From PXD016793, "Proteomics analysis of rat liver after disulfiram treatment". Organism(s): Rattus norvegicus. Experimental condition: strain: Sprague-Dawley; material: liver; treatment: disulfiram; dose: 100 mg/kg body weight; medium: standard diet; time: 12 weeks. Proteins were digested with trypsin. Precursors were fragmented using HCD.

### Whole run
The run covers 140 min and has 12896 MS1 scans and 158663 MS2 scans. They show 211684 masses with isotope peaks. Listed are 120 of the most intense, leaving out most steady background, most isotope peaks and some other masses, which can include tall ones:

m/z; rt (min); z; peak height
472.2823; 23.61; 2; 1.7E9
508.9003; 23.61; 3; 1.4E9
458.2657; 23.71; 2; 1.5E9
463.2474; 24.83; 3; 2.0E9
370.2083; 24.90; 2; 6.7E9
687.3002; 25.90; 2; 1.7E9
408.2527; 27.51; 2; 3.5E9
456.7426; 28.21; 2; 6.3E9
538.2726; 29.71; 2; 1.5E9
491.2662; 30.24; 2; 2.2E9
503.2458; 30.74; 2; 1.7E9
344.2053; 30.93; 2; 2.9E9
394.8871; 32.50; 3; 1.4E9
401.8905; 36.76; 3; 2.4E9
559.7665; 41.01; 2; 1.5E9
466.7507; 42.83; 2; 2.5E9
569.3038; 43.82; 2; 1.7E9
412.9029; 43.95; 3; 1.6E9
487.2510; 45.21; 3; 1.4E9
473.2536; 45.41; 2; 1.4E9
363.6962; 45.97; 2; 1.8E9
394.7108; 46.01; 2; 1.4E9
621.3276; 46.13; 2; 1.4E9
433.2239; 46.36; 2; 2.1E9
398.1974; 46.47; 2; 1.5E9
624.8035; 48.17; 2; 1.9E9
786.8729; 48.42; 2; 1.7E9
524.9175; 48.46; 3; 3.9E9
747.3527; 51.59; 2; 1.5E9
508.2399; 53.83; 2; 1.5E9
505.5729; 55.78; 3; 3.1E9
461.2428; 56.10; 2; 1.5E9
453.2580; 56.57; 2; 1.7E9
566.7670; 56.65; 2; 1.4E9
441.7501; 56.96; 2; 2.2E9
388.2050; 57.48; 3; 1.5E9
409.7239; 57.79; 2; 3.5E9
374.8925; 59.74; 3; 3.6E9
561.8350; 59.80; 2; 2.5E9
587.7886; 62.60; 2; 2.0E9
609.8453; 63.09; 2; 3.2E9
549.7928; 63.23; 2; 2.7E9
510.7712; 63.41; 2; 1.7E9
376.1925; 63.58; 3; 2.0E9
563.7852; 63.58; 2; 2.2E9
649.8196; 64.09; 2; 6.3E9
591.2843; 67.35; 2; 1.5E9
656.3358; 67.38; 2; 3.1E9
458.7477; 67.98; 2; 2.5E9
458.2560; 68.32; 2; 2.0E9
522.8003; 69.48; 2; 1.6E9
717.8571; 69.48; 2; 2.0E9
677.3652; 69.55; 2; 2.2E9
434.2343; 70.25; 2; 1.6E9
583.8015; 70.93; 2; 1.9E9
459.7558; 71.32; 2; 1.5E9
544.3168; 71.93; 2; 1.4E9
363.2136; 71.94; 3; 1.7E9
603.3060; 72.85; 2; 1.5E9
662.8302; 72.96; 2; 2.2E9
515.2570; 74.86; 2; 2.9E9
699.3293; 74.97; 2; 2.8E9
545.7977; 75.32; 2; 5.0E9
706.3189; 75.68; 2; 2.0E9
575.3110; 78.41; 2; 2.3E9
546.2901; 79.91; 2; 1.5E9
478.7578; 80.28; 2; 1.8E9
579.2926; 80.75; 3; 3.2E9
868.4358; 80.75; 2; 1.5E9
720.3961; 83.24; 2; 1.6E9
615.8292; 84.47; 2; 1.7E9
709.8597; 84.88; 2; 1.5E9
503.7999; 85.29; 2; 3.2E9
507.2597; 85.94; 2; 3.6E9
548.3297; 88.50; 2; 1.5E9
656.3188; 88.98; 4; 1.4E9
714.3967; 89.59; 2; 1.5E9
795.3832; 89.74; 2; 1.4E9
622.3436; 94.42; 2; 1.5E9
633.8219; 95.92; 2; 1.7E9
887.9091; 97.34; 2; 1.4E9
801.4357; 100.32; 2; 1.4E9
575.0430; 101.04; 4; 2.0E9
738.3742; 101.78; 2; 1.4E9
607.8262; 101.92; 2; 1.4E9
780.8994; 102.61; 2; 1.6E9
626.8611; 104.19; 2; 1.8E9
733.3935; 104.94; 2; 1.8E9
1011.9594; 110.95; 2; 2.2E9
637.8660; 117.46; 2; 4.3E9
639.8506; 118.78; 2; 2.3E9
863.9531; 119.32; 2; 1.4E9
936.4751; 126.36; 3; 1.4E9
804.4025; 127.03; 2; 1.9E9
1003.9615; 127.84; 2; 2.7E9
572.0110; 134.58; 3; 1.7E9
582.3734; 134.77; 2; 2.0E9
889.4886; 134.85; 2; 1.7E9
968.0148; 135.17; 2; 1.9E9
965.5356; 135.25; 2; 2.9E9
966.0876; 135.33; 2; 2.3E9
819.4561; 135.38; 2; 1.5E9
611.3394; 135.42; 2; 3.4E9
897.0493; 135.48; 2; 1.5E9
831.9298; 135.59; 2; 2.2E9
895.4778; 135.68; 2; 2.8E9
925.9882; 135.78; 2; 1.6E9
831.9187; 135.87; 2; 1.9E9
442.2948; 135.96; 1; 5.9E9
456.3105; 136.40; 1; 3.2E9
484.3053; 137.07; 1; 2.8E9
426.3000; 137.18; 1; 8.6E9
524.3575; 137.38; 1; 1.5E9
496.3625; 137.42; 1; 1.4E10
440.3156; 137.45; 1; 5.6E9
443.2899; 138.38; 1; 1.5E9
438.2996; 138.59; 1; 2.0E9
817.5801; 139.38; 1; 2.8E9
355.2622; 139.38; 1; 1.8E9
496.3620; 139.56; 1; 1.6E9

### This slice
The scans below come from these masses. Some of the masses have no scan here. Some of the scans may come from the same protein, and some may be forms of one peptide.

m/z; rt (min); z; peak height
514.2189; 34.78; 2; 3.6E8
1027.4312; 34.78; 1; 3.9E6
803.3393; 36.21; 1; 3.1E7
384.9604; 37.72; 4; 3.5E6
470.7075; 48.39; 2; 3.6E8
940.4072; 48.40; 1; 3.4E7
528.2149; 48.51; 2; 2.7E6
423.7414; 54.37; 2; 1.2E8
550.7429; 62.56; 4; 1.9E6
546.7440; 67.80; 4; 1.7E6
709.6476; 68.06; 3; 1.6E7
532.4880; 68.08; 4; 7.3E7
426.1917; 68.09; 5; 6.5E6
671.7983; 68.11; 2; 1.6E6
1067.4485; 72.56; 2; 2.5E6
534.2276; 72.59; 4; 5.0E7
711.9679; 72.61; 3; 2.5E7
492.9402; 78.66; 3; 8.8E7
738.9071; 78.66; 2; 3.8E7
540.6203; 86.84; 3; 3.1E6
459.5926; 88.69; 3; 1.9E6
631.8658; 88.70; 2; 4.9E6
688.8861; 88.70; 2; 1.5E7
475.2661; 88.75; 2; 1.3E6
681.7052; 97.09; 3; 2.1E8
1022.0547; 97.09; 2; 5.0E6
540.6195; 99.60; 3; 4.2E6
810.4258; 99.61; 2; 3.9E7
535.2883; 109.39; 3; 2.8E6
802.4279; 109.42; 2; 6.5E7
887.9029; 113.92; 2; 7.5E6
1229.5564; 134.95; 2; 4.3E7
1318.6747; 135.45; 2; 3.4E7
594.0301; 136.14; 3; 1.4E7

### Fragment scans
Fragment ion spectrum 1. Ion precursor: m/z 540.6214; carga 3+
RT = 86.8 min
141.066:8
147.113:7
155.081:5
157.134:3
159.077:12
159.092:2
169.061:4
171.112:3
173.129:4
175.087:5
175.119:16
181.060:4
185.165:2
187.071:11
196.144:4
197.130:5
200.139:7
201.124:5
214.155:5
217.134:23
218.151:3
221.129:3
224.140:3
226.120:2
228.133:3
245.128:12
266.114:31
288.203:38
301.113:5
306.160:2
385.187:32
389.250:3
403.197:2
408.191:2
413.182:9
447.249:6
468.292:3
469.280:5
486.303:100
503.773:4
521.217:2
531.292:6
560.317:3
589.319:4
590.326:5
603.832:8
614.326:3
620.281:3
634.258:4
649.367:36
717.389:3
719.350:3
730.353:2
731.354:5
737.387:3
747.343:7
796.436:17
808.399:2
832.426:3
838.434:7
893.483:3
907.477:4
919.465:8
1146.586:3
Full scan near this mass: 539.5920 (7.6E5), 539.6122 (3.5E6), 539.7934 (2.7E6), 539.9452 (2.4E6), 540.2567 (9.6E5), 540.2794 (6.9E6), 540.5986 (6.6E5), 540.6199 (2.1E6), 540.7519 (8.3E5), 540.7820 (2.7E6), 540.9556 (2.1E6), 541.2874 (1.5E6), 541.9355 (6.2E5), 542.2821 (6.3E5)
What each peak is: {"y1+": 175.12, "y2+": 288.20, "y7+": 808.40, "y8+": 907.48, "y10++": 560.32, "y11++": 603.83, "y13++": 717.39, "b2+": 187.07, "b3+": 301.11, "b6+": 614.33, "b9++": 503.77, "b2-H2O+": 169.06, "a2+": 159.08}
Leading candidate: GENLSLVVH(+57.02)GPGDIR
ID confidence: 0.70

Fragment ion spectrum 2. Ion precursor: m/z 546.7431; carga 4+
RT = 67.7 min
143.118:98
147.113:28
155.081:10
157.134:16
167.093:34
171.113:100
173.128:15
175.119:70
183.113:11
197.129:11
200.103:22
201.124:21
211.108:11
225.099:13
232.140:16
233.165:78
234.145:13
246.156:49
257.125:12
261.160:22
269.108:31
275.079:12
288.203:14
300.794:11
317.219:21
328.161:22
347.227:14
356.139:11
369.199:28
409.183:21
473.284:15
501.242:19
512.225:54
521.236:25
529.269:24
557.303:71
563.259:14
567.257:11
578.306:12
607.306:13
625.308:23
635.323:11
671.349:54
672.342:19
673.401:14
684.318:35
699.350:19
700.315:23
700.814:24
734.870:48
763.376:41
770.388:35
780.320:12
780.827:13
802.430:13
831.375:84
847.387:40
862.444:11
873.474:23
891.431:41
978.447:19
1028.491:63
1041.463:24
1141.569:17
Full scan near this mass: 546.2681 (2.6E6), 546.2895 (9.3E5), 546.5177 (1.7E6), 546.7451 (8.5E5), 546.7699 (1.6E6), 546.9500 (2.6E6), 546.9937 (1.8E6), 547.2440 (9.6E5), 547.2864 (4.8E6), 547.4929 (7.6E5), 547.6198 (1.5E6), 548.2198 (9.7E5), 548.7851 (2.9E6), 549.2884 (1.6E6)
What each peak is: {"y1+": 175.12, "y2+": 232.14, "y3+": 369.20, "y5+": 684.32, "y6+": 847.39, "y7+": 1041.46, "y7++": 521.24, "y11++": 700.32, "y12++": 780.32, "b2+": 269.11, "b3+": 356.14, "b5+": 512.23, "b6+": 625.31, "b6-H2O+": 607.31, "internal-DVH(+57.02)": 409.18, "y11++ 13C": 700.81, "y12++ 13C": 780.83}
Leading candidate: MHSVGIC(+57.02)GSDVH(+57.02)YWEHGR
ID confidence: 0.90

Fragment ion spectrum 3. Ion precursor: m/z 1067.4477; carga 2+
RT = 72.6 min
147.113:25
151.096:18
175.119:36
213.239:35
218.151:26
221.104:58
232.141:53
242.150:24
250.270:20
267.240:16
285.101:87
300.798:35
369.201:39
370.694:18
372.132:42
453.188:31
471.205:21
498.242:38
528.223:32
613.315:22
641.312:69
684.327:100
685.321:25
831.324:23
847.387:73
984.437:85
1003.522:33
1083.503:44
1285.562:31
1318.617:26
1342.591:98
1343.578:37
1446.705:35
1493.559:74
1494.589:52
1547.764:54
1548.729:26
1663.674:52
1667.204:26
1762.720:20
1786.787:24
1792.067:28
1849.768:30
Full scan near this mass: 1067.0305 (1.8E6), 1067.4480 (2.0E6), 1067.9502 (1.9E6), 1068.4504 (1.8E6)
Against scan 2, this peptide measures about 50.06 Da lighter. Shared peaks include that scan's y1+, y2+, y3+, y5+ and y6+.
What each peak is: {"y1+": 175.12, "y2+": 232.14, "y3+": 369.20, "y4+": 498.24, "y5+": 684.33, "y6+": 847.39, "y7+": 984.44, "y8+": 1083.50, "y10+": 1285.56, "y11+": 1342.59, "y12+": 1493.56, "y14+": 1663.67, "y16+": 1849.77, "b2+": 285.10, "b3+": 372.13, "b4+": 471.21, "b5+": 528.22, "b6+": 641.31, "b2-CH4SO+": 221.10, "b4-H2O+": 453.19, "b8-H2O+": 831.32, "a6+": 613.32}
Leading candidate: M(+15.99)HSVGIC(+47.98)GSDVHYWEHGR
ID confidence: 0.90

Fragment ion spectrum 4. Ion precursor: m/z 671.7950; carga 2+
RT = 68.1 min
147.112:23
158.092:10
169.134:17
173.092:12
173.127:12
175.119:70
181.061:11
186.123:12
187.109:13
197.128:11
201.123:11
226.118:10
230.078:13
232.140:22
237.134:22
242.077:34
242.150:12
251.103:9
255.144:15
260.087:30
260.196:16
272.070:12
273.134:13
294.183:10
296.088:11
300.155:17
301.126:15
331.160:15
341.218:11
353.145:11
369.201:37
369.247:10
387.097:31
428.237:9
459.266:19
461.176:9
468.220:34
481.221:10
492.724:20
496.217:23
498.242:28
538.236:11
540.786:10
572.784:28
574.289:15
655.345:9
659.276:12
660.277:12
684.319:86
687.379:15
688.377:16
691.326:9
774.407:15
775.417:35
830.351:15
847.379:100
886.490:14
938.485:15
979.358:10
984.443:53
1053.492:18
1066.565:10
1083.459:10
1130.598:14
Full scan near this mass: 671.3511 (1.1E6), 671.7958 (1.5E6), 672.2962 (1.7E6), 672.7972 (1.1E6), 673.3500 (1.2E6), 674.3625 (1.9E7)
Compared with scan 2, the neutral mass is about 841.37 Da lighter. The peaks in common include that scan's y1+, y2+, y3+, y5+ and y6+.
What each peak is: {"y1+": 175.12, "y2+": 232.14, "y3+": 369.20, "y4+": 498.24, "y5+": 684.32, "y6+": 847.38, "y7+": 984.44, "y7++": 492.72, "b3+": 260.09, "b5+": 496.22, "b6+": 659.28, "y1-NH3+": 158.09, "y6-NH3+": 830.35, "b3-H2O+": 242.08, "a5+": 468.22, "internal-VH": 237.13}
Leading candidate: GSDVHYWEHGR
ID confidence: 0.90

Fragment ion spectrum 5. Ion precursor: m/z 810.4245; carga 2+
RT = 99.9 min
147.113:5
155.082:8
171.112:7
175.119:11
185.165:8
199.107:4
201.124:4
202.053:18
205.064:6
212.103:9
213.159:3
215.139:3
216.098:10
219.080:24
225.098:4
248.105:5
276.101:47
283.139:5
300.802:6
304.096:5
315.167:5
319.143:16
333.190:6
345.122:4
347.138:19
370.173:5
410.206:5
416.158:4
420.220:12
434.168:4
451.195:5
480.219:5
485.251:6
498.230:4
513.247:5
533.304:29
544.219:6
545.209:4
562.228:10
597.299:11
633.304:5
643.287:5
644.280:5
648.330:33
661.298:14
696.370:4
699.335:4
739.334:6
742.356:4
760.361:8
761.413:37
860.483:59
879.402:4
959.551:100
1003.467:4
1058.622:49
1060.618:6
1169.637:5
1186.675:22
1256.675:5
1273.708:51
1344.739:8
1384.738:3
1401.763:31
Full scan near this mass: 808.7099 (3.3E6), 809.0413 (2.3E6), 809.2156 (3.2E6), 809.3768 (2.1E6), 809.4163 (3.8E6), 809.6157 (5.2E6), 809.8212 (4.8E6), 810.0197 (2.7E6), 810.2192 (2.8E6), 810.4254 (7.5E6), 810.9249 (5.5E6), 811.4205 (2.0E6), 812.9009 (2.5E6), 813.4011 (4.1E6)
What each peak is: {"y1+": 175.12, "y3+": 333.19, "y4+": 420.22, "y5+": 533.30, "y6+": 648.33, "y7+": 761.41, "y8+": 860.48, "y9+": 959.55, "y10+": 1058.62, "y11+": 1186.68, "y12+": 1273.71, "y13+": 1344.74, "y14+": 1401.76, "b2+": 219.08, "b3+": 276.10, "b4+": 347.14, "b5+": 434.17, "b6+": 562.23, "b7+": 661.30, "b8+": 760.36, "y12-NH3+": 1256.68, "y14-NH3+": 1384.74, "b2-CH4SO+": 155.08, "b3-CH4SO+": 212.10, "b4-CH4SO+": 283.14, "b5-CH4SO+": 370.17, "b5-H2O+": 416.16, "b6-CH4SO+": 498.23, "b6-H2O+": 544.22, "b7-CH4SO+": 597.30, "b7-H2O+": 643.29, "b8-CH4SO+": 696.37, "b8-H2O+": 742.36, "a3+": 248.11, "a4+": 319.14, "a7+": 633.30, "internal-VI-CO": 185.17, "internal-LS": 201.12, "internal-M(+15.99)G": 205.06, "internal-VI": 213.16, "internal-SQ": 216.10, "internal-SQV": 315.17}
Leading candidate: AM(+15.99)GASQVVVIDLSASR
ID confidence: 0.99

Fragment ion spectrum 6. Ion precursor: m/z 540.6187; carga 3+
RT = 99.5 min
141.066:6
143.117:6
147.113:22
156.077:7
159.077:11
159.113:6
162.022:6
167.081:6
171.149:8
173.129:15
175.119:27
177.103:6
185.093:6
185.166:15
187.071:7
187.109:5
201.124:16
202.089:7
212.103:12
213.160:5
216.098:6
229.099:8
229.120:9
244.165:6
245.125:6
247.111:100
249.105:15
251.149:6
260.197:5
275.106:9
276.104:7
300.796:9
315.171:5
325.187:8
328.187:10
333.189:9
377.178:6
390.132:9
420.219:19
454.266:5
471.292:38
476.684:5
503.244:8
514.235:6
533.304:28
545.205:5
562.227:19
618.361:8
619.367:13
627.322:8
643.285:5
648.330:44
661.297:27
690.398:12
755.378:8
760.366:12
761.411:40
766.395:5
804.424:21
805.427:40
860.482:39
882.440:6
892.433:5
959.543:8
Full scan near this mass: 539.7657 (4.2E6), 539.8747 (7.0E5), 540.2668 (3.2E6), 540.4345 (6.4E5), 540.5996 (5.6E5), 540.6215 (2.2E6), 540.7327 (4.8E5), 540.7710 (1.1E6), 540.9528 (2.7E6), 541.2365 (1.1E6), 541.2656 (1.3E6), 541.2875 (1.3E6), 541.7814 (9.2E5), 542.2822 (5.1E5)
The same neutral mass as scan 5, in a different charge state and at about the same time. The peaks in common include that scan's y1+, y3+, y4+, y5+, y6+, y7+, y8+ and y9+.
What each peak is: {"y1+": 175.12, "y3+": 333.19, "y4+": 420.22, "y5+": 533.30, "y6+": 648.33, "y7+": 761.41, "y8+": 860.48, "y9+": 959.54, "b3+": 276.10, "b6+": 562.23, "b7+": 661.30, "b8+": 760.37, "y2-NH3+": 245.13, "y15-NH3++": 766.40, "b3-CH4SO+": 212.10, "b6-NH3+": 545.21, "b7-H2O+": 643.29, "internal-GAS": 216.10, "internal-VID": 328.19}
Leading candidate: AM(+15.99)GASQVVVIDLSASR
ID confidence: 0.99

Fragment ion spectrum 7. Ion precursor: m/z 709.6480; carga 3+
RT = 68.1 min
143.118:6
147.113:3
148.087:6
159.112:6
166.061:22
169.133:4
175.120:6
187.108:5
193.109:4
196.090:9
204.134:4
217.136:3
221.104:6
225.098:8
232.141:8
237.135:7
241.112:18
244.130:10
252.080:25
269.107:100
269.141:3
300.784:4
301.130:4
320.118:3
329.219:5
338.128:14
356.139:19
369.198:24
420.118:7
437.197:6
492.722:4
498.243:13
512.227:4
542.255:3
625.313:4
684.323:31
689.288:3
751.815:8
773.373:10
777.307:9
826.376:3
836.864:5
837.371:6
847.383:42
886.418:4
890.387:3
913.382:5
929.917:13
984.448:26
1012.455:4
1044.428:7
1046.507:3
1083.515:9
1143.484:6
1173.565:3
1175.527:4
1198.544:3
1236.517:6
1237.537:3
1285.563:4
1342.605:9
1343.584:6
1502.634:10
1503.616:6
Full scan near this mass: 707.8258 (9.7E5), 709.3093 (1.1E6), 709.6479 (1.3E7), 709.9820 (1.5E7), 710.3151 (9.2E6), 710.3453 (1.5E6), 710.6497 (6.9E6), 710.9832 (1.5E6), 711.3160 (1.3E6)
Compared with scan 2, this peptide measures about 57.02 Da lighter. The peaks in common include scan 2's b3+, b5+, b6+, y1+, y2+, y3+, y5+ and y6+. Moved by the same mass, divided by the ion's charge: scan 2's y7+ to 984.45, y7++ to 492.72, y12++ to 751.82.
What each peak is: {"y1+": 175.12, "y2+": 232.14, "y3+": 369.20, "y4+": 498.24, "y5+": 684.32, "y6+": 847.38, "y7+": 984.45, "y7++": 492.72, "y8+": 1083.52, "y8++": 542.26, "y9+": 1198.54, "y10+": 1285.56, "y11+": 1342.61, "y12+": 1502.63, "y12++": 751.82, "y14++": 836.86, "y15++": 886.42, "y16++": 929.92, "b2+": 269.11, "b3+": 356.14, "b5+": 512.23, "b6+": 625.31, "b10+": 1044.43, "b11+": 1143.48, "b3-H2O+": 338.13, "b4-H2O+": 437.20, "a2+": 241.11, "internal-SV-CO": 159.11, "internal-SV": 187.11, "internal-HS": 225.10, "internal-VH": 237.14, "internal-SVG": 244.13, "internal-HY": 301.13, "internal-C(+57.02)GSD": 420.12, "y14++ 13C": 837.37}
Leading candidate: MHSVGIC(+57.02)GSDVHYWEHGR
ID confidence: 0.99

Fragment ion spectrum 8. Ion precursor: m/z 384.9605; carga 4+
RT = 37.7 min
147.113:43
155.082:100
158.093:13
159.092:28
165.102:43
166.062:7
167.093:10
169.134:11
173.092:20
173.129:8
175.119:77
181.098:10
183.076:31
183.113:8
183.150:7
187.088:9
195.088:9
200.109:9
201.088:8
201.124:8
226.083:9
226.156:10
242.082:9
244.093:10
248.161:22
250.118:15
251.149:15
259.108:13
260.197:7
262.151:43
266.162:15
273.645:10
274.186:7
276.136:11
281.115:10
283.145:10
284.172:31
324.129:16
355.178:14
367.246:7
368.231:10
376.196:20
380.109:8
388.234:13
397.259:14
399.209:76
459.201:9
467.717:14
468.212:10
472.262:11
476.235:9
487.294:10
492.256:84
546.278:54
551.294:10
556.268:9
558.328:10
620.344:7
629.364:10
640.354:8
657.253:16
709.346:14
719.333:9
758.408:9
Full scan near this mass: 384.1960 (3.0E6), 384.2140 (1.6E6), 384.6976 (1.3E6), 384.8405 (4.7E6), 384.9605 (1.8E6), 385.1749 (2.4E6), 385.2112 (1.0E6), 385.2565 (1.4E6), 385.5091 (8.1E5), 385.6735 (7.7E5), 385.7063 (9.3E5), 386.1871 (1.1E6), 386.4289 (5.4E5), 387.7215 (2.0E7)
What each peak is: {"y1+": 147.11, "y2+": 248.16, "y5+": 487.29, "y6+": 558.33, "y7+": 629.36, "y8+": 758.41, "b2+": 226.16, "b4+": 472.26, "b3-H2O+": 355.18, "b5-H2O++": 284.17}
Leading candidate: KPM(+15.99)VLGHEAAGT(-18.01)VTK
ID confidence: 0.35

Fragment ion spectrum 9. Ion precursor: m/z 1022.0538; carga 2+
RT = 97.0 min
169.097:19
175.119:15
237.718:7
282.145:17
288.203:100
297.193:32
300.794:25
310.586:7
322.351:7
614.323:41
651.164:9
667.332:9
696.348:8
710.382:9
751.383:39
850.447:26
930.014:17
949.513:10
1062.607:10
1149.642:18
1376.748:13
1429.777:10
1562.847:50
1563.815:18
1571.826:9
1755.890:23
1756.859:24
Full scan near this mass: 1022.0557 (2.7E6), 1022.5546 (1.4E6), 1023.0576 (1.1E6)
What each peak is: {"y1+": 175.12, "y2+": 288.20, "y6+": 614.32, "y7+": 751.38, "y8+": 850.45, "y9+": 949.51, "y10+": 1062.61, "y11+": 1149.64, "y13+": 1376.75, "y15+": 1562.85, "y18++": 930.01, "b3+": 282.15, "b7+": 667.33, "b14+": 1429.78, "b18+": 1755.89, "internal-AP": 169.10, "internal-PAK": 297.19}
Leading candidate: (+42.01)-AAPAKGENLSLVVHGPGDIR
ID confidence: 0.99

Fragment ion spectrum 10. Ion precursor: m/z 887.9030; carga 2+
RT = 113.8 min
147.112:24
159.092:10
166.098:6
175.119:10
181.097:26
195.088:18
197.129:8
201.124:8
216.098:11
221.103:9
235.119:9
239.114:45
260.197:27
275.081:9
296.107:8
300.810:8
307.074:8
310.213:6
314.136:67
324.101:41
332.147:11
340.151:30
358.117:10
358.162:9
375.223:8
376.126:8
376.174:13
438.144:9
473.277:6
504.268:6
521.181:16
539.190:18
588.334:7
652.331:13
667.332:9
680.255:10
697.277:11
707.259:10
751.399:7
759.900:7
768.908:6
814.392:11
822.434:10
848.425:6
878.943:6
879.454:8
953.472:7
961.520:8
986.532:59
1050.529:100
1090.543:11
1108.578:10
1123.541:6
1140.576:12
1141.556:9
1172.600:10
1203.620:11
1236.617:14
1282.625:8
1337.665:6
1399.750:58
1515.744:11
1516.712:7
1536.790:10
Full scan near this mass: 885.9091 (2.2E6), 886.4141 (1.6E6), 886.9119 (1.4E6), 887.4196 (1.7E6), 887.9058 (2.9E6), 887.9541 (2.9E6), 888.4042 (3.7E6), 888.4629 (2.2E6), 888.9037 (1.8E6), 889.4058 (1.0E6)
What each peak is: {"y1+": 147.11, "y6+": 652.33, "y7+": 751.40, "y8+": 822.43, "y9+": 953.47, "y10+": 1050.53, "y11+": 1236.62, "y12+": 1337.67, "b2+": 324.10, "b3+": 438.14, "b4+": 539.19, "y6-CH4SO+": 588.33, "y10-CH4SO+": 986.53, "b4-H2O+": 521.18, "b5-H2O+": 707.26, "a2+": 296.11, "internal-C(+57.02)NT-H2O": 358.12, "internal-C(+57.02)NT": 376.13, "immonium W": 159.09}
Leading candidate: YC(+57.02)NTWPMAVSM(+15.99)LASK
ID confidence: 0.99

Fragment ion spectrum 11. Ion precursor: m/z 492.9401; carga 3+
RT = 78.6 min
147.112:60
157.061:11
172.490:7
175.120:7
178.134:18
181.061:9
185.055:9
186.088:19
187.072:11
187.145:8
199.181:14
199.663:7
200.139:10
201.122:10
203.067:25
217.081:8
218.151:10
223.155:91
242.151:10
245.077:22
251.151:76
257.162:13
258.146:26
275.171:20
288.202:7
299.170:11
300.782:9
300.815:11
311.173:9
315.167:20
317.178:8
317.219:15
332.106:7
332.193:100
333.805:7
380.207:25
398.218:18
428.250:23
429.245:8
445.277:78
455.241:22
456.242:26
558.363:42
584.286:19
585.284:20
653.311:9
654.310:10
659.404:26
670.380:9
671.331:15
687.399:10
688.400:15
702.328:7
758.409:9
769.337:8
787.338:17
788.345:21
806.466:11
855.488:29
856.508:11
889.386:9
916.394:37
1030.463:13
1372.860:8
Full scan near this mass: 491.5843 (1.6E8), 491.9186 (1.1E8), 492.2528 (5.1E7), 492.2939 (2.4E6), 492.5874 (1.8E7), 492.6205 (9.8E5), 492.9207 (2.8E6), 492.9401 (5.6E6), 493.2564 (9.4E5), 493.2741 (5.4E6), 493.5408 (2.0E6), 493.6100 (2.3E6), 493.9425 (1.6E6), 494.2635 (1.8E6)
What each peak is: {"y1+": 147.11, "y2+": 218.15, "y3+": 317.22, "y4+": 445.28, "y5+": 558.36, "y6+": 659.40, "y7+": 806.47, "b2+": 200.14, "b4+": 428.25, "b7+": 671.33, "y2-NH3+": 201.12, "b3-H2O+": 311.17, "b7-NH3+": 654.31, "internal-QVA": 299.17}
Leading candidate: AKEVGADFTIQVAK
ID confidence: 0.99
Probably mixed in: HIFGESDELIGQK, 3+, precursor 491.58. Ions: b2+ 251.15, y2+ 275.17, y3+ 332.19, b3+ 398.22, b4+ 455.24, b5+ 584.29, y6+ 687.40

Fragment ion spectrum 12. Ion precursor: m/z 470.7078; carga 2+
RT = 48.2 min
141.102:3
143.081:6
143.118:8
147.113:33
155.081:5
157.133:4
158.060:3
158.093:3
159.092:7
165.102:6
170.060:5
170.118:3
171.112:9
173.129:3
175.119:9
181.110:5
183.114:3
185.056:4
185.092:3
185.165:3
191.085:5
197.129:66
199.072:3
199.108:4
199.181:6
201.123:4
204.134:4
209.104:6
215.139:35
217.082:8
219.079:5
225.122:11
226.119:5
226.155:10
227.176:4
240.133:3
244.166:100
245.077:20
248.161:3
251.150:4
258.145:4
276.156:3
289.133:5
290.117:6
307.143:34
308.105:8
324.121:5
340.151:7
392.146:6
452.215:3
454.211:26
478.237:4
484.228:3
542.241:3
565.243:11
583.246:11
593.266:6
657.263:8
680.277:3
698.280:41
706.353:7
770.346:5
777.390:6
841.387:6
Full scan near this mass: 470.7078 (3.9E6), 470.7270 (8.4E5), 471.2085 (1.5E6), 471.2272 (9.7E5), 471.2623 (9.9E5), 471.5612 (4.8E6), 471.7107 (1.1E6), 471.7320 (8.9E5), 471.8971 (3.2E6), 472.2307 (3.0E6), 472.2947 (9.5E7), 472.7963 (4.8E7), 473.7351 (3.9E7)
What each peak is: {"y1+": 147.11, "y2+": 307.14, "y3+": 454.21, "y5+": 698.28, "y2-H2O+": 289.13, "y2-NH3+": 290.12, "y4-H2O+": 565.24, "b2-H2O+": 225.12, "b3-H2O+": 340.15, "a2+": 215.14, "internal-DEF": 392.15}
Leading candidate: EIDEFC(+57.02)K
ID confidence: 0.98

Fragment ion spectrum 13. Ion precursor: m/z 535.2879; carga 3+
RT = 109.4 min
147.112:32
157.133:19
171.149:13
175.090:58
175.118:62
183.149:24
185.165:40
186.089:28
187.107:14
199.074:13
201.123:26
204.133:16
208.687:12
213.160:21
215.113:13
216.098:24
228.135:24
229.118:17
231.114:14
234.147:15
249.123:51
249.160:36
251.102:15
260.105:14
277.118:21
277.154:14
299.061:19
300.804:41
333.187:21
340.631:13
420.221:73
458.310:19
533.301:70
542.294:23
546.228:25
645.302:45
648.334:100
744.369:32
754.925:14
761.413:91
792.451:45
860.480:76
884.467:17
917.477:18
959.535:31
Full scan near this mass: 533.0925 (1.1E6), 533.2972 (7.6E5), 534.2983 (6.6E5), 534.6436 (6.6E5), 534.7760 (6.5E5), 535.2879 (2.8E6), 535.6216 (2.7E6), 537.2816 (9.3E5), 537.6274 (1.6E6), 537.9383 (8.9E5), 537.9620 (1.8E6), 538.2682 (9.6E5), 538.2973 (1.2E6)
Against scan 6, this peptide measures about 15.99 Da lighter. Recurring here: that scan's y1+, y3+, y4+, y5+, y6+, y7+ and y8+. Shifted by that mass: scan 6's b3+ to 260.11, b6+ to 546.23, b7+ to 645.30, b8+ to 744.37.
What each peak is: {"y1+": 175.12, "y3+": 333.19, "y4+": 420.22, "y5+": 533.30, "y6+": 648.33, "y7+": 761.41, "y8+": 860.48, "b3+": 260.11, "b6+": 546.23, "b7+": 645.30, "b8+": 744.37, "a2+": 175.09, "internal-VI-CO": 185.17, "internal-LS": 201.12, "internal-VI": 213.16, "internal-SQ": 216.10, "internal-QV": 228.14, "internal-ID": 229.12}
Leading candidate: AMGASQVVVIDLSASR
ID confidence: 0.99

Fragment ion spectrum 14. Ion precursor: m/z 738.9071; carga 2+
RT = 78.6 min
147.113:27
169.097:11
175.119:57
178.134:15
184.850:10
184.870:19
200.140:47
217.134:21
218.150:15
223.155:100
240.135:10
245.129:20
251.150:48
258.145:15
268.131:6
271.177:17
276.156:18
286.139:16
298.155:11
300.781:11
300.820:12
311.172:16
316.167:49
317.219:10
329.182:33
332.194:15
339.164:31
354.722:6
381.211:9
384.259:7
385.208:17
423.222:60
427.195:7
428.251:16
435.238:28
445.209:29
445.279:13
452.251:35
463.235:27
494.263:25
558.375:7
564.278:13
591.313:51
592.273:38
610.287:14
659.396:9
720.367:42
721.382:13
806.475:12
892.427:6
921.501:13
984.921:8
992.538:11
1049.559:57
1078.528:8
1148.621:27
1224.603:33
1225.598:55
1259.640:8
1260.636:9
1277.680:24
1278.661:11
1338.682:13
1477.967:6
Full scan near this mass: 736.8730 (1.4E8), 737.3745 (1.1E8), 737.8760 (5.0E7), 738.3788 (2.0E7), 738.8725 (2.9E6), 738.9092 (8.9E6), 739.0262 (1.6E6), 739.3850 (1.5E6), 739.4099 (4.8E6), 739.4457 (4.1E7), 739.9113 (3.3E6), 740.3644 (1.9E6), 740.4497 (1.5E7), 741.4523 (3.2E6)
The same neutral mass as scan 11, at another charge and at about the same time. The peaks in common include scan 11's b2+, b4+, y1+, y2+, y3+, y4+, y6+ and y7+.
What each peak is: {"y1+": 147.11, "y2+": 218.15, "y3+": 317.22, "y4+": 445.28, "y6+": 659.40, "y7+": 806.48, "y8+": 921.50, "y9+": 992.54, "y10+": 1049.56, "y11+": 1148.62, "y12+": 1277.68, "b2+": 200.14, "b3+": 329.18, "b4+": 428.25, "y8-H2O++": 452.25, "y12-NH3+": 1260.64, "b3-H2O+": 311.17, "internal-EVG-H2O": 268.13, "internal-EVG": 286.14}
Leading candidate: AKEVGADFTIQVAK
ID confidence: 0.99

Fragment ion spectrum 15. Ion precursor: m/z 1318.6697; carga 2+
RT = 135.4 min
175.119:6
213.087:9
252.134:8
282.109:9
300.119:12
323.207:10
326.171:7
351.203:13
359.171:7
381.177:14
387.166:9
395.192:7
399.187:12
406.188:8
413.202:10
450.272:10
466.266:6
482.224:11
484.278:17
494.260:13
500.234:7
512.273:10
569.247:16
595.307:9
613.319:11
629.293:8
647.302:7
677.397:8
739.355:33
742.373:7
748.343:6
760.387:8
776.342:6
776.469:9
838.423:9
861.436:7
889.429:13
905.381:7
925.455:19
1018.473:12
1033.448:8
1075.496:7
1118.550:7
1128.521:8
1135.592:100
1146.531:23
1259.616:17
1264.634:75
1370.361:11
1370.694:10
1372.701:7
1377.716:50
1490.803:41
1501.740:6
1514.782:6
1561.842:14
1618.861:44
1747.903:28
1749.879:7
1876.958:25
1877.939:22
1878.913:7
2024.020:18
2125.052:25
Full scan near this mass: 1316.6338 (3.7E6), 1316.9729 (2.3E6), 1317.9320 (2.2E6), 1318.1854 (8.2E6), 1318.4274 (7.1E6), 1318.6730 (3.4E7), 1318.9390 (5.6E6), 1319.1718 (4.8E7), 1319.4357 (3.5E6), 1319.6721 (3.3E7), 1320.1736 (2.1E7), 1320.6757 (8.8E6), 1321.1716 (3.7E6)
What each peak is: {"y1+": 175.12, "y3+": 406.19, "y4+": 569.25, "y6+": 739.36, "y7+": 838.42, "y8+": 925.46, "y10+": 1135.59, "y11+": 1264.63, "y12+": 1377.72, "y13+": 1490.80, "y14+": 1561.84, "y15+": 1618.86, "y16+": 1747.90, "y17+": 1876.96, "y18+": 2024.02, "y19+": 2125.05, "b3+": 326.17, "b4+": 413.20, "b5+": 512.27, "b6+": 613.32, "b7+": 760.39, "b8+": 889.43, "b9+": 1018.47, "b10+": 1075.50, "b11+": 1146.53, "b12+": 1259.62, "b13+": 1372.70, "b14+": 1501.74, "b4-H2O+": 395.19, "b5-H2O+": 494.26, "b6-H2O+": 595.31, "b7-H2O+": 742.37, "b11-H2O+": 1128.52, "a5+": 484.28, "a8+": 861.44, "internal-PD": 213.09, "internal-PDS-H2O": 282.11, "internal-PDS": 300.12, "internal-PDSV": 399.19, "internal-PDSVT": 500.23, "internal-PDSVTF": 647.30}
Leading candidate: LPDSVTFEEGALIEPLSVGIYAC(+57.02)R
ID confidence: 0.99

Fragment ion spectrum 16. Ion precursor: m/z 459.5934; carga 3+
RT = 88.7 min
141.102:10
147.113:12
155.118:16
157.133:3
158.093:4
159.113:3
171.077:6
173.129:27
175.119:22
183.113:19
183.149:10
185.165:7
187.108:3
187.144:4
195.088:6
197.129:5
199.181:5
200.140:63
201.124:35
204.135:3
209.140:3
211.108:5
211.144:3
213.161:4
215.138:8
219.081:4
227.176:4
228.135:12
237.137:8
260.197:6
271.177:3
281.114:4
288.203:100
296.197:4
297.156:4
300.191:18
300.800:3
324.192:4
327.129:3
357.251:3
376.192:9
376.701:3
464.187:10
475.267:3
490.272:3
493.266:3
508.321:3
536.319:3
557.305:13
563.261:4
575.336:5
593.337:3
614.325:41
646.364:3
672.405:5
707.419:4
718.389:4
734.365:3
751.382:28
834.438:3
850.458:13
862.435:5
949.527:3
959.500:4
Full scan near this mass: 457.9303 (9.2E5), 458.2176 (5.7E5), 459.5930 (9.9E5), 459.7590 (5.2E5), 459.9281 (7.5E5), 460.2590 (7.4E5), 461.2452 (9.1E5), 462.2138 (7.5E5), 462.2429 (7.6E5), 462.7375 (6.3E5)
Against scan 9, the neutral mass is about 666.33 Da lighter. The peaks in common include that scan's y1+, y2+, y6+, y7+, y8+ and y9+.
What each peak is: {"y1+": 175.12, "y2+": 288.20, "y5+": 557.31, "y6+": 614.33, "y7+": 751.38, "y7++": 376.19, "y8+": 850.46, "y9+": 949.53, "y9++": 475.27, "b2+": 228.14, "y1-NH3+": 158.09, "y2-NH3+": 271.18, "y7-NH3+": 734.37, "b2-NH3+": 211.11, "b3-H2O+": 297.16, "a2+": 200.14, "internal-LS-CO": 173.13, "internal-LS-H2O": 183.11, "internal-LV-CO": 185.17, "internal-HG": 195.09, "internal-LS": 201.12, "internal-VH-CO": 209.14, "internal-LV": 213.16, "internal-VH": 237.14, "internal-SLV": 300.19, "internal-GPGD": 327.13}
Leading candidate: NLSLVVHGPGDIR
ID confidence: 0.99

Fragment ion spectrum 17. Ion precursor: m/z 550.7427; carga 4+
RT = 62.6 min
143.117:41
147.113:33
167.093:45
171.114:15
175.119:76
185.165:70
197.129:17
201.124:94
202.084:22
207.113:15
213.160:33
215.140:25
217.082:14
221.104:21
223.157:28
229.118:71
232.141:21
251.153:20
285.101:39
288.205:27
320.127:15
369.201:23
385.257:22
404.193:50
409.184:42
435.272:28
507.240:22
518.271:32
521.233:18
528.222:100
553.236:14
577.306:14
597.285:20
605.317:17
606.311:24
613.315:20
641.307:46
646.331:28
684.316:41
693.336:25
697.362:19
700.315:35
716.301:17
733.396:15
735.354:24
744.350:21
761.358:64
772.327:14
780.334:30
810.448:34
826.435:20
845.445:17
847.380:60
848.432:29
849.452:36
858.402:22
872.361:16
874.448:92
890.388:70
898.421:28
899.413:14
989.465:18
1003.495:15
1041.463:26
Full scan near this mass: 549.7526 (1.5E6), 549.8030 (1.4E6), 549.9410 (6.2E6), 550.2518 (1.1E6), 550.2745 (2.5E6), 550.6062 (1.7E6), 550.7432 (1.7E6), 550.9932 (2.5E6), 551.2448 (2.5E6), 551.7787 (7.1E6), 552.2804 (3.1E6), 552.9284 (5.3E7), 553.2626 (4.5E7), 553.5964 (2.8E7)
Compared with scan 2, this peptide measures about 16.00 Da heavier. Recurring here: that scan's y2+, y3+, y5+, y6+, y7+, y7++, y11++ and y12++. Moved by the same mass: that scan's b2+ to 285.10, b5+ to 528.22, b6+ to 641.31.
What each peak is: {"y1+": 175.12, "y2+": 232.14, "y3+": 369.20, "y5+": 684.32, "y6+": 847.38, "y7+": 1041.46, "y7++": 521.23, "y11++": 700.32, "y12++": 780.33, "b2+": 285.10, "b5+": 528.22, "b6+": 641.31, "b2-CH4SO+": 221.10, "b6-CH4SO+": 577.31, "a6+": 613.32, "internal-DVH(+57.02)": 409.18}
Leading candidate: M(+15.99)HSVGIC(+57.02)GSDVH(+57.02)YWEHGR
ID confidence: 0.85

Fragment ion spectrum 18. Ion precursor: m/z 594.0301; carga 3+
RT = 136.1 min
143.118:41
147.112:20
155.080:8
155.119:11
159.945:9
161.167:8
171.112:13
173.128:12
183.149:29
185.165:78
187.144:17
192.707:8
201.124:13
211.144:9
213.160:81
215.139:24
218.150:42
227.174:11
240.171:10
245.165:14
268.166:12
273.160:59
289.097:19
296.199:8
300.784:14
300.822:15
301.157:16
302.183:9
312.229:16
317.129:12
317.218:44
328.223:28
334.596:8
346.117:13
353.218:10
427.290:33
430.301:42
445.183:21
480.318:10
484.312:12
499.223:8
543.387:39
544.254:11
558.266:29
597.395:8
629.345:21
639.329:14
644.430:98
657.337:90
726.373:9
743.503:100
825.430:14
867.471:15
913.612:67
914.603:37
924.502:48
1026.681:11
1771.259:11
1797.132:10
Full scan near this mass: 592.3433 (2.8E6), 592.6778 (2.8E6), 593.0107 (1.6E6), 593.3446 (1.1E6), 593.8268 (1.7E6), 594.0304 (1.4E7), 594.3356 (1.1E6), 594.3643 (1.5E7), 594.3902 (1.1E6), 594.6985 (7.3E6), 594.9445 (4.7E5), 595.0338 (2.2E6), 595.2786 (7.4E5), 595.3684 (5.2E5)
What each peak is: {"y1+": 147.11, "y2+": 218.15, "y3+": 317.22, "y4+": 430.30, "y5+": 543.39, "y6+": 644.43, "y7+": 743.50, "y9+": 913.61, "y10+": 1026.68, "b2+": 213.16, "b3+": 312.23, "b7+": 657.34, "b9+": 867.47, "b10+": 924.50, "y2-NH3+": 201.12, "b7-H2O+": 639.33, "a2+": 185.17, "a7+": 629.35, "internal-IG-CO": 143.12, "internal-GP": 155.08, "internal-IG": 171.11, "internal-PI-CO": 183.15, "internal-TL-CO": 187.14, "internal-PI": 211.14, "internal-TL": 215.14, "internal-LL": 227.17, "internal-GPI": 268.17, "internal-C(+57.02)GA": 289.10, "internal-VC(+57.02)G": 317.13, "internal-TLL": 328.22, "internal-C(+57.02)GAG": 346.12, "internal-IVTL": 427.29, "internal-PIGIV": 480.32}
Leading candidate: VLVC(+57.02)GAGPIGIVTLLVAK
ID confidence: 0.99

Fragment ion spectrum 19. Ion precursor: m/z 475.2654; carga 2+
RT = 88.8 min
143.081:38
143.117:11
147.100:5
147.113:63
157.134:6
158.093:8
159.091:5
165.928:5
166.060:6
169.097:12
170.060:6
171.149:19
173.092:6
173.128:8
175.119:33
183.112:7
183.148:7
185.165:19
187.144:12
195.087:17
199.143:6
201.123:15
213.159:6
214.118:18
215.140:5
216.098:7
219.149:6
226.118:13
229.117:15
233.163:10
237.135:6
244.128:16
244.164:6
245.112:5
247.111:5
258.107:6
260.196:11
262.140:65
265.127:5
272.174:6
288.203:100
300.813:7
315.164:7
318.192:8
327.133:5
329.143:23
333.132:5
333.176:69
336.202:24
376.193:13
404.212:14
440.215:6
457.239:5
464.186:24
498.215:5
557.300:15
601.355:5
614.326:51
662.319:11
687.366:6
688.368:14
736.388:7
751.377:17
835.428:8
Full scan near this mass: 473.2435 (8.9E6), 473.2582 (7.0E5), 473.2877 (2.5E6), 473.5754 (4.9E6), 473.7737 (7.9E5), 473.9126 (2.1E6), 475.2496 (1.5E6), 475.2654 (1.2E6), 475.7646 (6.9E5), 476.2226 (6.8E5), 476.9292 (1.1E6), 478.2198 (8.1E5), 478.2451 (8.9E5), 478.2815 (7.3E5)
Compared with scan 16, this peptide measures about 427.24 Da lighter. The peaks in common include that scan's y1+, y2+, y5+, y6+, y7+ and y7++.
What each peak is: {"y1+": 175.12, "y2+": 288.20, "y5+": 557.30, "y6+": 614.33, "y7+": 751.38, "y7++": 376.19, "b2+": 199.14, "b3+": 336.20, "b7+": 662.32, "y1-NH3+": 158.09, "b3-H2O+": 318.19, "a2+": 171.15}
Leading candidate: VVHGPGDIR
ID confidence: 0.98

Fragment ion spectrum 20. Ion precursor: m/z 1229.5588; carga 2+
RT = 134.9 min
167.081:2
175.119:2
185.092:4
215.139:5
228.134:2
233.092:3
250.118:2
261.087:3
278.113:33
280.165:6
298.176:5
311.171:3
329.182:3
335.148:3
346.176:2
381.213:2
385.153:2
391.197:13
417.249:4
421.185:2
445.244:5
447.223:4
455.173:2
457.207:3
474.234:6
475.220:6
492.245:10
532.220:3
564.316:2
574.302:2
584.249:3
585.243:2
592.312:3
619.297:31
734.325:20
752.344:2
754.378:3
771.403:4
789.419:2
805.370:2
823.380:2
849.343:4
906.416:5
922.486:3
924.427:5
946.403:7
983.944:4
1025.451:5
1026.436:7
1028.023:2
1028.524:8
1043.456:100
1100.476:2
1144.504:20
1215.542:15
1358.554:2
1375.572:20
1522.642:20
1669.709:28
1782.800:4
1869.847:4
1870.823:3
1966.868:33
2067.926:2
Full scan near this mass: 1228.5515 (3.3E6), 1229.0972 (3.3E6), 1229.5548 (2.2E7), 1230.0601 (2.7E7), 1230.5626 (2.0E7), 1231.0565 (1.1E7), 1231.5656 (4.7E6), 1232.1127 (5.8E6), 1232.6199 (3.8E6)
What each peak is: {"y1+": 175.12, "y2+": 335.15, "y5+": 619.30, "y6+": 734.33, "y8+": 946.40, "y9+": 1043.46, "y10+": 1144.50, "y11+": 1215.54, "y12+": 1375.57, "y13+": 1522.64, "y14+": 1669.71, "y15+": 1782.80, "y17+": 1966.87, "y17++": 983.94, "y18+": 2067.93, "b2+": 278.11, "b3+": 391.20, "b4+": 492.25, "b7+": 789.42, "y9-H2O+": 1025.45, "y9-NH3+": 1026.44, "y12-NH3+": 1358.55, "b2-NH3+": 261.09, "b4-H2O+": 474.23, "b4-NH3+": 475.22, "b7-H2O+": 771.40, "a2+": 250.12, "internal-PS-H2O": 167.08, "internal-PS": 185.09, "internal-LT": 215.14, "internal-NL": 228.13, "internal-PSI-H2O": 280.17, "internal-PSI": 298.18, "internal-NLT-H2O": 311.17, "internal-NLT": 329.18, "internal-PSIF": 445.24, "internal-FFC(+57.02)": 455.17, "internal-PSIFF": 592.31, "internal-PSIFFC(+57.02)": 752.34}
Leading candidate: YNLTPSIFFC(+57.02)ATPPDDGNLC(+57.02)R
ID confidence: 0.99

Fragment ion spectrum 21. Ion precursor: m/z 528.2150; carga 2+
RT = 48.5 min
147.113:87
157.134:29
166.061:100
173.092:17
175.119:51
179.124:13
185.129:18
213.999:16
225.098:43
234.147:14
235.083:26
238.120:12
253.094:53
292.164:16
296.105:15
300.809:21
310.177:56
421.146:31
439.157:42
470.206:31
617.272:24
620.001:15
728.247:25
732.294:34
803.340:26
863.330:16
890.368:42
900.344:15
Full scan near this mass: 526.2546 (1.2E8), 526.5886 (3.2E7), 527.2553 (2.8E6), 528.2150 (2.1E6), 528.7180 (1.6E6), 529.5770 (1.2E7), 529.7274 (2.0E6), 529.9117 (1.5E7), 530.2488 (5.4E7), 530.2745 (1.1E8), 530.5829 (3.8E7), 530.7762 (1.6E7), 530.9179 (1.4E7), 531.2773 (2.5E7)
What each peak is: {"y1+": 147.11, "y2+": 310.18, "y3+": 470.21, "y4+": 617.27, "y5+": 732.29, "y6+": 803.34, "y7+": 890.37, "b1+": 166.06, "b2+": 253.09, "b4+": 439.16, "y2-H2O+": 292.16, "b2-H2O+": 235.08, "b4-H2O+": 421.15, "b6-H2O+": 728.25, "a2+": 225.10}
Leading candidate: (+27.99)-HSADFC(+57.02)YK
ID confidence: 0.90

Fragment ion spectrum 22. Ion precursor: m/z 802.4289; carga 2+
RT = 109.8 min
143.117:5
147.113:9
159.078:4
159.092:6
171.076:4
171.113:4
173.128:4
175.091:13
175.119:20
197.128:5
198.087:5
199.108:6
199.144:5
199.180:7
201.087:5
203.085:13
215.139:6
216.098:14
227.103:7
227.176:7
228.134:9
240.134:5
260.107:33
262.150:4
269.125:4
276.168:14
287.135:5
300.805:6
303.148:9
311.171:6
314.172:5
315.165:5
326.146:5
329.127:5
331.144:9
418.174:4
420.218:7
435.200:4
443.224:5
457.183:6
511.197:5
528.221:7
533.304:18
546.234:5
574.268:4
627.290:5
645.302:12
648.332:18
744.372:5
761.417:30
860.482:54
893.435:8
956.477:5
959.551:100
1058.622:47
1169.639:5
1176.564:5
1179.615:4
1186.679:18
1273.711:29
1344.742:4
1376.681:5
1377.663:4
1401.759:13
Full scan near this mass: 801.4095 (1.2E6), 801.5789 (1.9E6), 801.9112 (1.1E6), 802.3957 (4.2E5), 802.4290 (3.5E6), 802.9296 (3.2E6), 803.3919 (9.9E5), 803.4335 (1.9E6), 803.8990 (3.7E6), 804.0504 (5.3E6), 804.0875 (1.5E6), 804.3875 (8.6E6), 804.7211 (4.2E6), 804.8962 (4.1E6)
The same neutral mass as scan 13, at another charge and at about the same time. The peaks in common include scan 13's b7+, b8+, y1+, y4+, y5+, y6+, y7+ and y8+.
What each peak is: {"y1+": 175.12, "y2+": 262.15, "y4+": 420.22, "y5+": 533.30, "y6+": 648.33, "y7+": 761.42, "y8+": 860.48, "y9+": 959.55, "y10+": 1058.62, "y11+": 1186.68, "y12+": 1273.71, "y13+": 1344.74, "y14+": 1401.76, "b2+": 203.09, "b3+": 260.11, "b4+": 331.14, "b5+": 418.17, "b6+": 546.23, "b7+": 645.30, "b8+": 744.37, "b6-H2O+": 528.22, "b7-H2O+": 627.29, "a2+": 175.09, "a4+": 303.15, "internal-AS": 159.08, "internal-SQ-H2O": 198.09, "internal-VV": 199.14, "internal-SQ": 216.10, "internal-QV": 228.13, "internal-ASQ-H2O": 269.13, "internal-ASQ": 287.14, "internal-SQV": 315.17}
Leading candidate: AMGASQVVVIDLSASR
ID confidence: 0.99

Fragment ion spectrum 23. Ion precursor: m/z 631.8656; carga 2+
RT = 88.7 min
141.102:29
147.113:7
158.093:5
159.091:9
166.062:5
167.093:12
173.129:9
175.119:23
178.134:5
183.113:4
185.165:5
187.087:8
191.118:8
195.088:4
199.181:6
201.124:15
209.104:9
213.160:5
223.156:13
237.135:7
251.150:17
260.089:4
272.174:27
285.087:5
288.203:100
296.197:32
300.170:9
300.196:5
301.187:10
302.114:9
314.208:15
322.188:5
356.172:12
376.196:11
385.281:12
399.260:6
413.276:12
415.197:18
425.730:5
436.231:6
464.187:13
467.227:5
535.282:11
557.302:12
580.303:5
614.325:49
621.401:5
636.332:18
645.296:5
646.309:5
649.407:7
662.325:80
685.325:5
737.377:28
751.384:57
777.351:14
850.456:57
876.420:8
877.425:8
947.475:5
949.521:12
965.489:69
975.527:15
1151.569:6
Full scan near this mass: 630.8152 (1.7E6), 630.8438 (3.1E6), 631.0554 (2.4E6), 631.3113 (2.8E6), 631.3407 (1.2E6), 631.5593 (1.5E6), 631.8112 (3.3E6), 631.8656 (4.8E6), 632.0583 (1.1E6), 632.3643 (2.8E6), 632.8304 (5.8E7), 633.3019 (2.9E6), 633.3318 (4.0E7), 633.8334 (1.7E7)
Against scan 16, the neutral mass is about 114.04 Da lighter. The two peak together, so the shorter may have broken off the longer in the ion source. Shared peaks include scan 16's y1+, y2+, y5+, y6+, y7+, y7++, y8+ and y9+.
What each peak is: {"y1+": 175.12, "y2+": 288.20, "y5+": 557.30, "y6+": 614.33, "y7+": 751.38, "y7++": 376.20, "y8+": 850.46, "y8++": 425.73, "y9+": 949.52, "b2+": 201.12, "b3+": 314.21, "b4+": 413.28, "b6+": 649.41, "b10+": 975.53, "y1-NH3+": 158.09, "b2-H2O+": 183.11, "b3-H2O+": 296.20, "a2+": 173.13, "a4+": 385.28, "internal-HG-CO": 167.09, "internal-LV-CO": 185.17, "internal-HG": 195.09, "internal-LV": 213.16, "internal-VH": 237.14, "internal-SLVV": 399.26}
Leading candidate: LSLVVHGPGDIR
ID confidence: 0.99

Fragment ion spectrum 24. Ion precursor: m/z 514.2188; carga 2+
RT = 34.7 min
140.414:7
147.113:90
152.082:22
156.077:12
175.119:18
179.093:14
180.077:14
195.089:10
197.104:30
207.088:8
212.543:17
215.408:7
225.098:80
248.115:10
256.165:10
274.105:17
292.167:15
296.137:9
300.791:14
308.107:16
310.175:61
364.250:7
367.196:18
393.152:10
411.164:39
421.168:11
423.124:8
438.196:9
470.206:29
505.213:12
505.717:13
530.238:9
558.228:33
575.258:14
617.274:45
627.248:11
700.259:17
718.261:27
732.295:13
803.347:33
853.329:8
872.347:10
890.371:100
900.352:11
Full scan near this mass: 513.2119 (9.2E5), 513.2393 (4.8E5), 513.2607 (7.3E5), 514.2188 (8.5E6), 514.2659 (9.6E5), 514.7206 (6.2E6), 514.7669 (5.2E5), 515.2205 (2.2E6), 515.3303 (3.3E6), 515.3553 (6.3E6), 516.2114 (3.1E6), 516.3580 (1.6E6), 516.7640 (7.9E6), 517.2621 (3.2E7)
Compared with scan 21, this peptide measures about 27.99 Da lighter. The peaks in common include that scan's y1+, y2+, y3+, y4+, y5+, y6+ and y7+. Shifted by that mass: scan 21's b2+ to 225.10, b4+ to 411.16.
What each peak is: {"y1+": 147.11, "y2+": 310.18, "y3+": 470.21, "y4+": 617.27, "y5+": 732.30, "y6+": 803.35, "y7+": 890.37, "b2+": 225.10, "b3+": 296.14, "b4+": 411.16, "b5+": 558.23, "b6+": 718.26, "y2-H2O+": 292.17, "y7-H2O+": 872.35, "b2-H2O+": 207.09, "b4-H2O+": 393.15, "b6-H2O+": 700.26, "a2+": 197.10, "a5+": 530.24, "prec-H2O++": 505.21, "internal-SAD": 274.11, "internal-FC(+57.02)": 308.11, "prec-H2O++ 13C": 505.72}
Leading candidate: HSADFC(+57.02)YK
ID confidence: 0.99

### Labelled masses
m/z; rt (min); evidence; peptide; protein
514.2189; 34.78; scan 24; HSADFC(+57.02)YK; Sord
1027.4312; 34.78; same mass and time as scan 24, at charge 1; HSADFC(+57.02)YK; Sord
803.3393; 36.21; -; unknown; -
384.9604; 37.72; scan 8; KPM(+15.99)VLGHEAAGT(-18.01)VTK (only a guess); Sord, if the peptide is right
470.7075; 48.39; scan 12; EIDEFC(+57.02)K; Sord
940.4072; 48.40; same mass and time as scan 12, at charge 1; EIDEFC(+57.02)K; Sord
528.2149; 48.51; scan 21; (+27.99)-HSADFC(+57.02)YK; Sord
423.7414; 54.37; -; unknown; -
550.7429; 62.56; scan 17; M(+15.99)HSVGIC(+57.02)GSDVH(+57.02)YWEHGR; Sord
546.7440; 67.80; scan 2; MHSVGIC(+57.02)GSDVH(+57.02)YWEHGR; Sord
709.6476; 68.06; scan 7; MHSVGIC(+57.02)GSDVHYWEHGR; Sord
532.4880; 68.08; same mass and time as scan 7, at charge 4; MHSVGIC(+57.02)GSDVHYWEHGR; Sord
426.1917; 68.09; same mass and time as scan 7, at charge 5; MHSVGIC(+57.02)GSDVHYWEHGR; Sord
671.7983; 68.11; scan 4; GSDVHYWEHGR; Sord
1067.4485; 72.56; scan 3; M(+15.99)HSVGIC(+47.98)GSDVHYWEHGR; Sord
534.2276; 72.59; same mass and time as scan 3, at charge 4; M(+15.99)HSVGIC(+47.98)GSDVHYWEHGR; Sord
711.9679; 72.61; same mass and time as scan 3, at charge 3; M(+15.99)HSVGIC(+47.98)GSDVHYWEHGR; Sord
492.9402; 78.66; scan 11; AKEVGADFTIQVAK; Sord
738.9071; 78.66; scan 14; AKEVGADFTIQVAK; Sord
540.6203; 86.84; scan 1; GENLSLVVH(+57.02)GPGDIR (uncertain); Sord, if the peptide is right
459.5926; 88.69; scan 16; NLSLVVHGPGDIR; Sord
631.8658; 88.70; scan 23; LSLVVHGPGDIR; Sord
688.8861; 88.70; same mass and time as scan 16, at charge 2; NLSLVVHGPGDIR; Sord
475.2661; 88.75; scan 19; VVHGPGDIR; Sord
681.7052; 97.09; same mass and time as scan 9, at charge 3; (+42.01)-AAPAKGENLSLVVHGPGDIR; Sord
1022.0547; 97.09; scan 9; (+42.01)-AAPAKGENLSLVVHGPGDIR; Sord
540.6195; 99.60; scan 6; AM(+15.99)GASQVVVIDLSASR; Sord
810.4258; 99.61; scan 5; AM(+15.99)GASQVVVIDLSASR; Sord
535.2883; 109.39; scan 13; AMGASQVVVIDLSASR; Sord
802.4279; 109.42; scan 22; AMGASQVVVIDLSASR; Sord
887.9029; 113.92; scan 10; YC(+57.02)NTWPMAVSM(+15.99)LASK; Sord
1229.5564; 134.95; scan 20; YNLTPSIFFC(+57.02)ATPPDDGNLC(+57.02)R; Sord
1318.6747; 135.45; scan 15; LPDSVTFEEGALIEPLSVGIYAC(+57.02)R; Sord
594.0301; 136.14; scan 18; VLVC(+57.02)GAGPIGIVTLLVAK; Sord

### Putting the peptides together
- Scans 2, 3, 4, 5, 6, 7, 9, 10, 11, 12, 13, 14, 15, 16, 17, 18, 19, 20, 21, 22, 23 and 24: 14 peptides of Sorbitol dehydrogenase (Sord, P27867). These scans cover residues 2-21, 39-56, 101-107, 111-131, 135-166, 176-209, 213-226 and 300-314 of its 357 residues. Scans 1 and 8 may belong here too.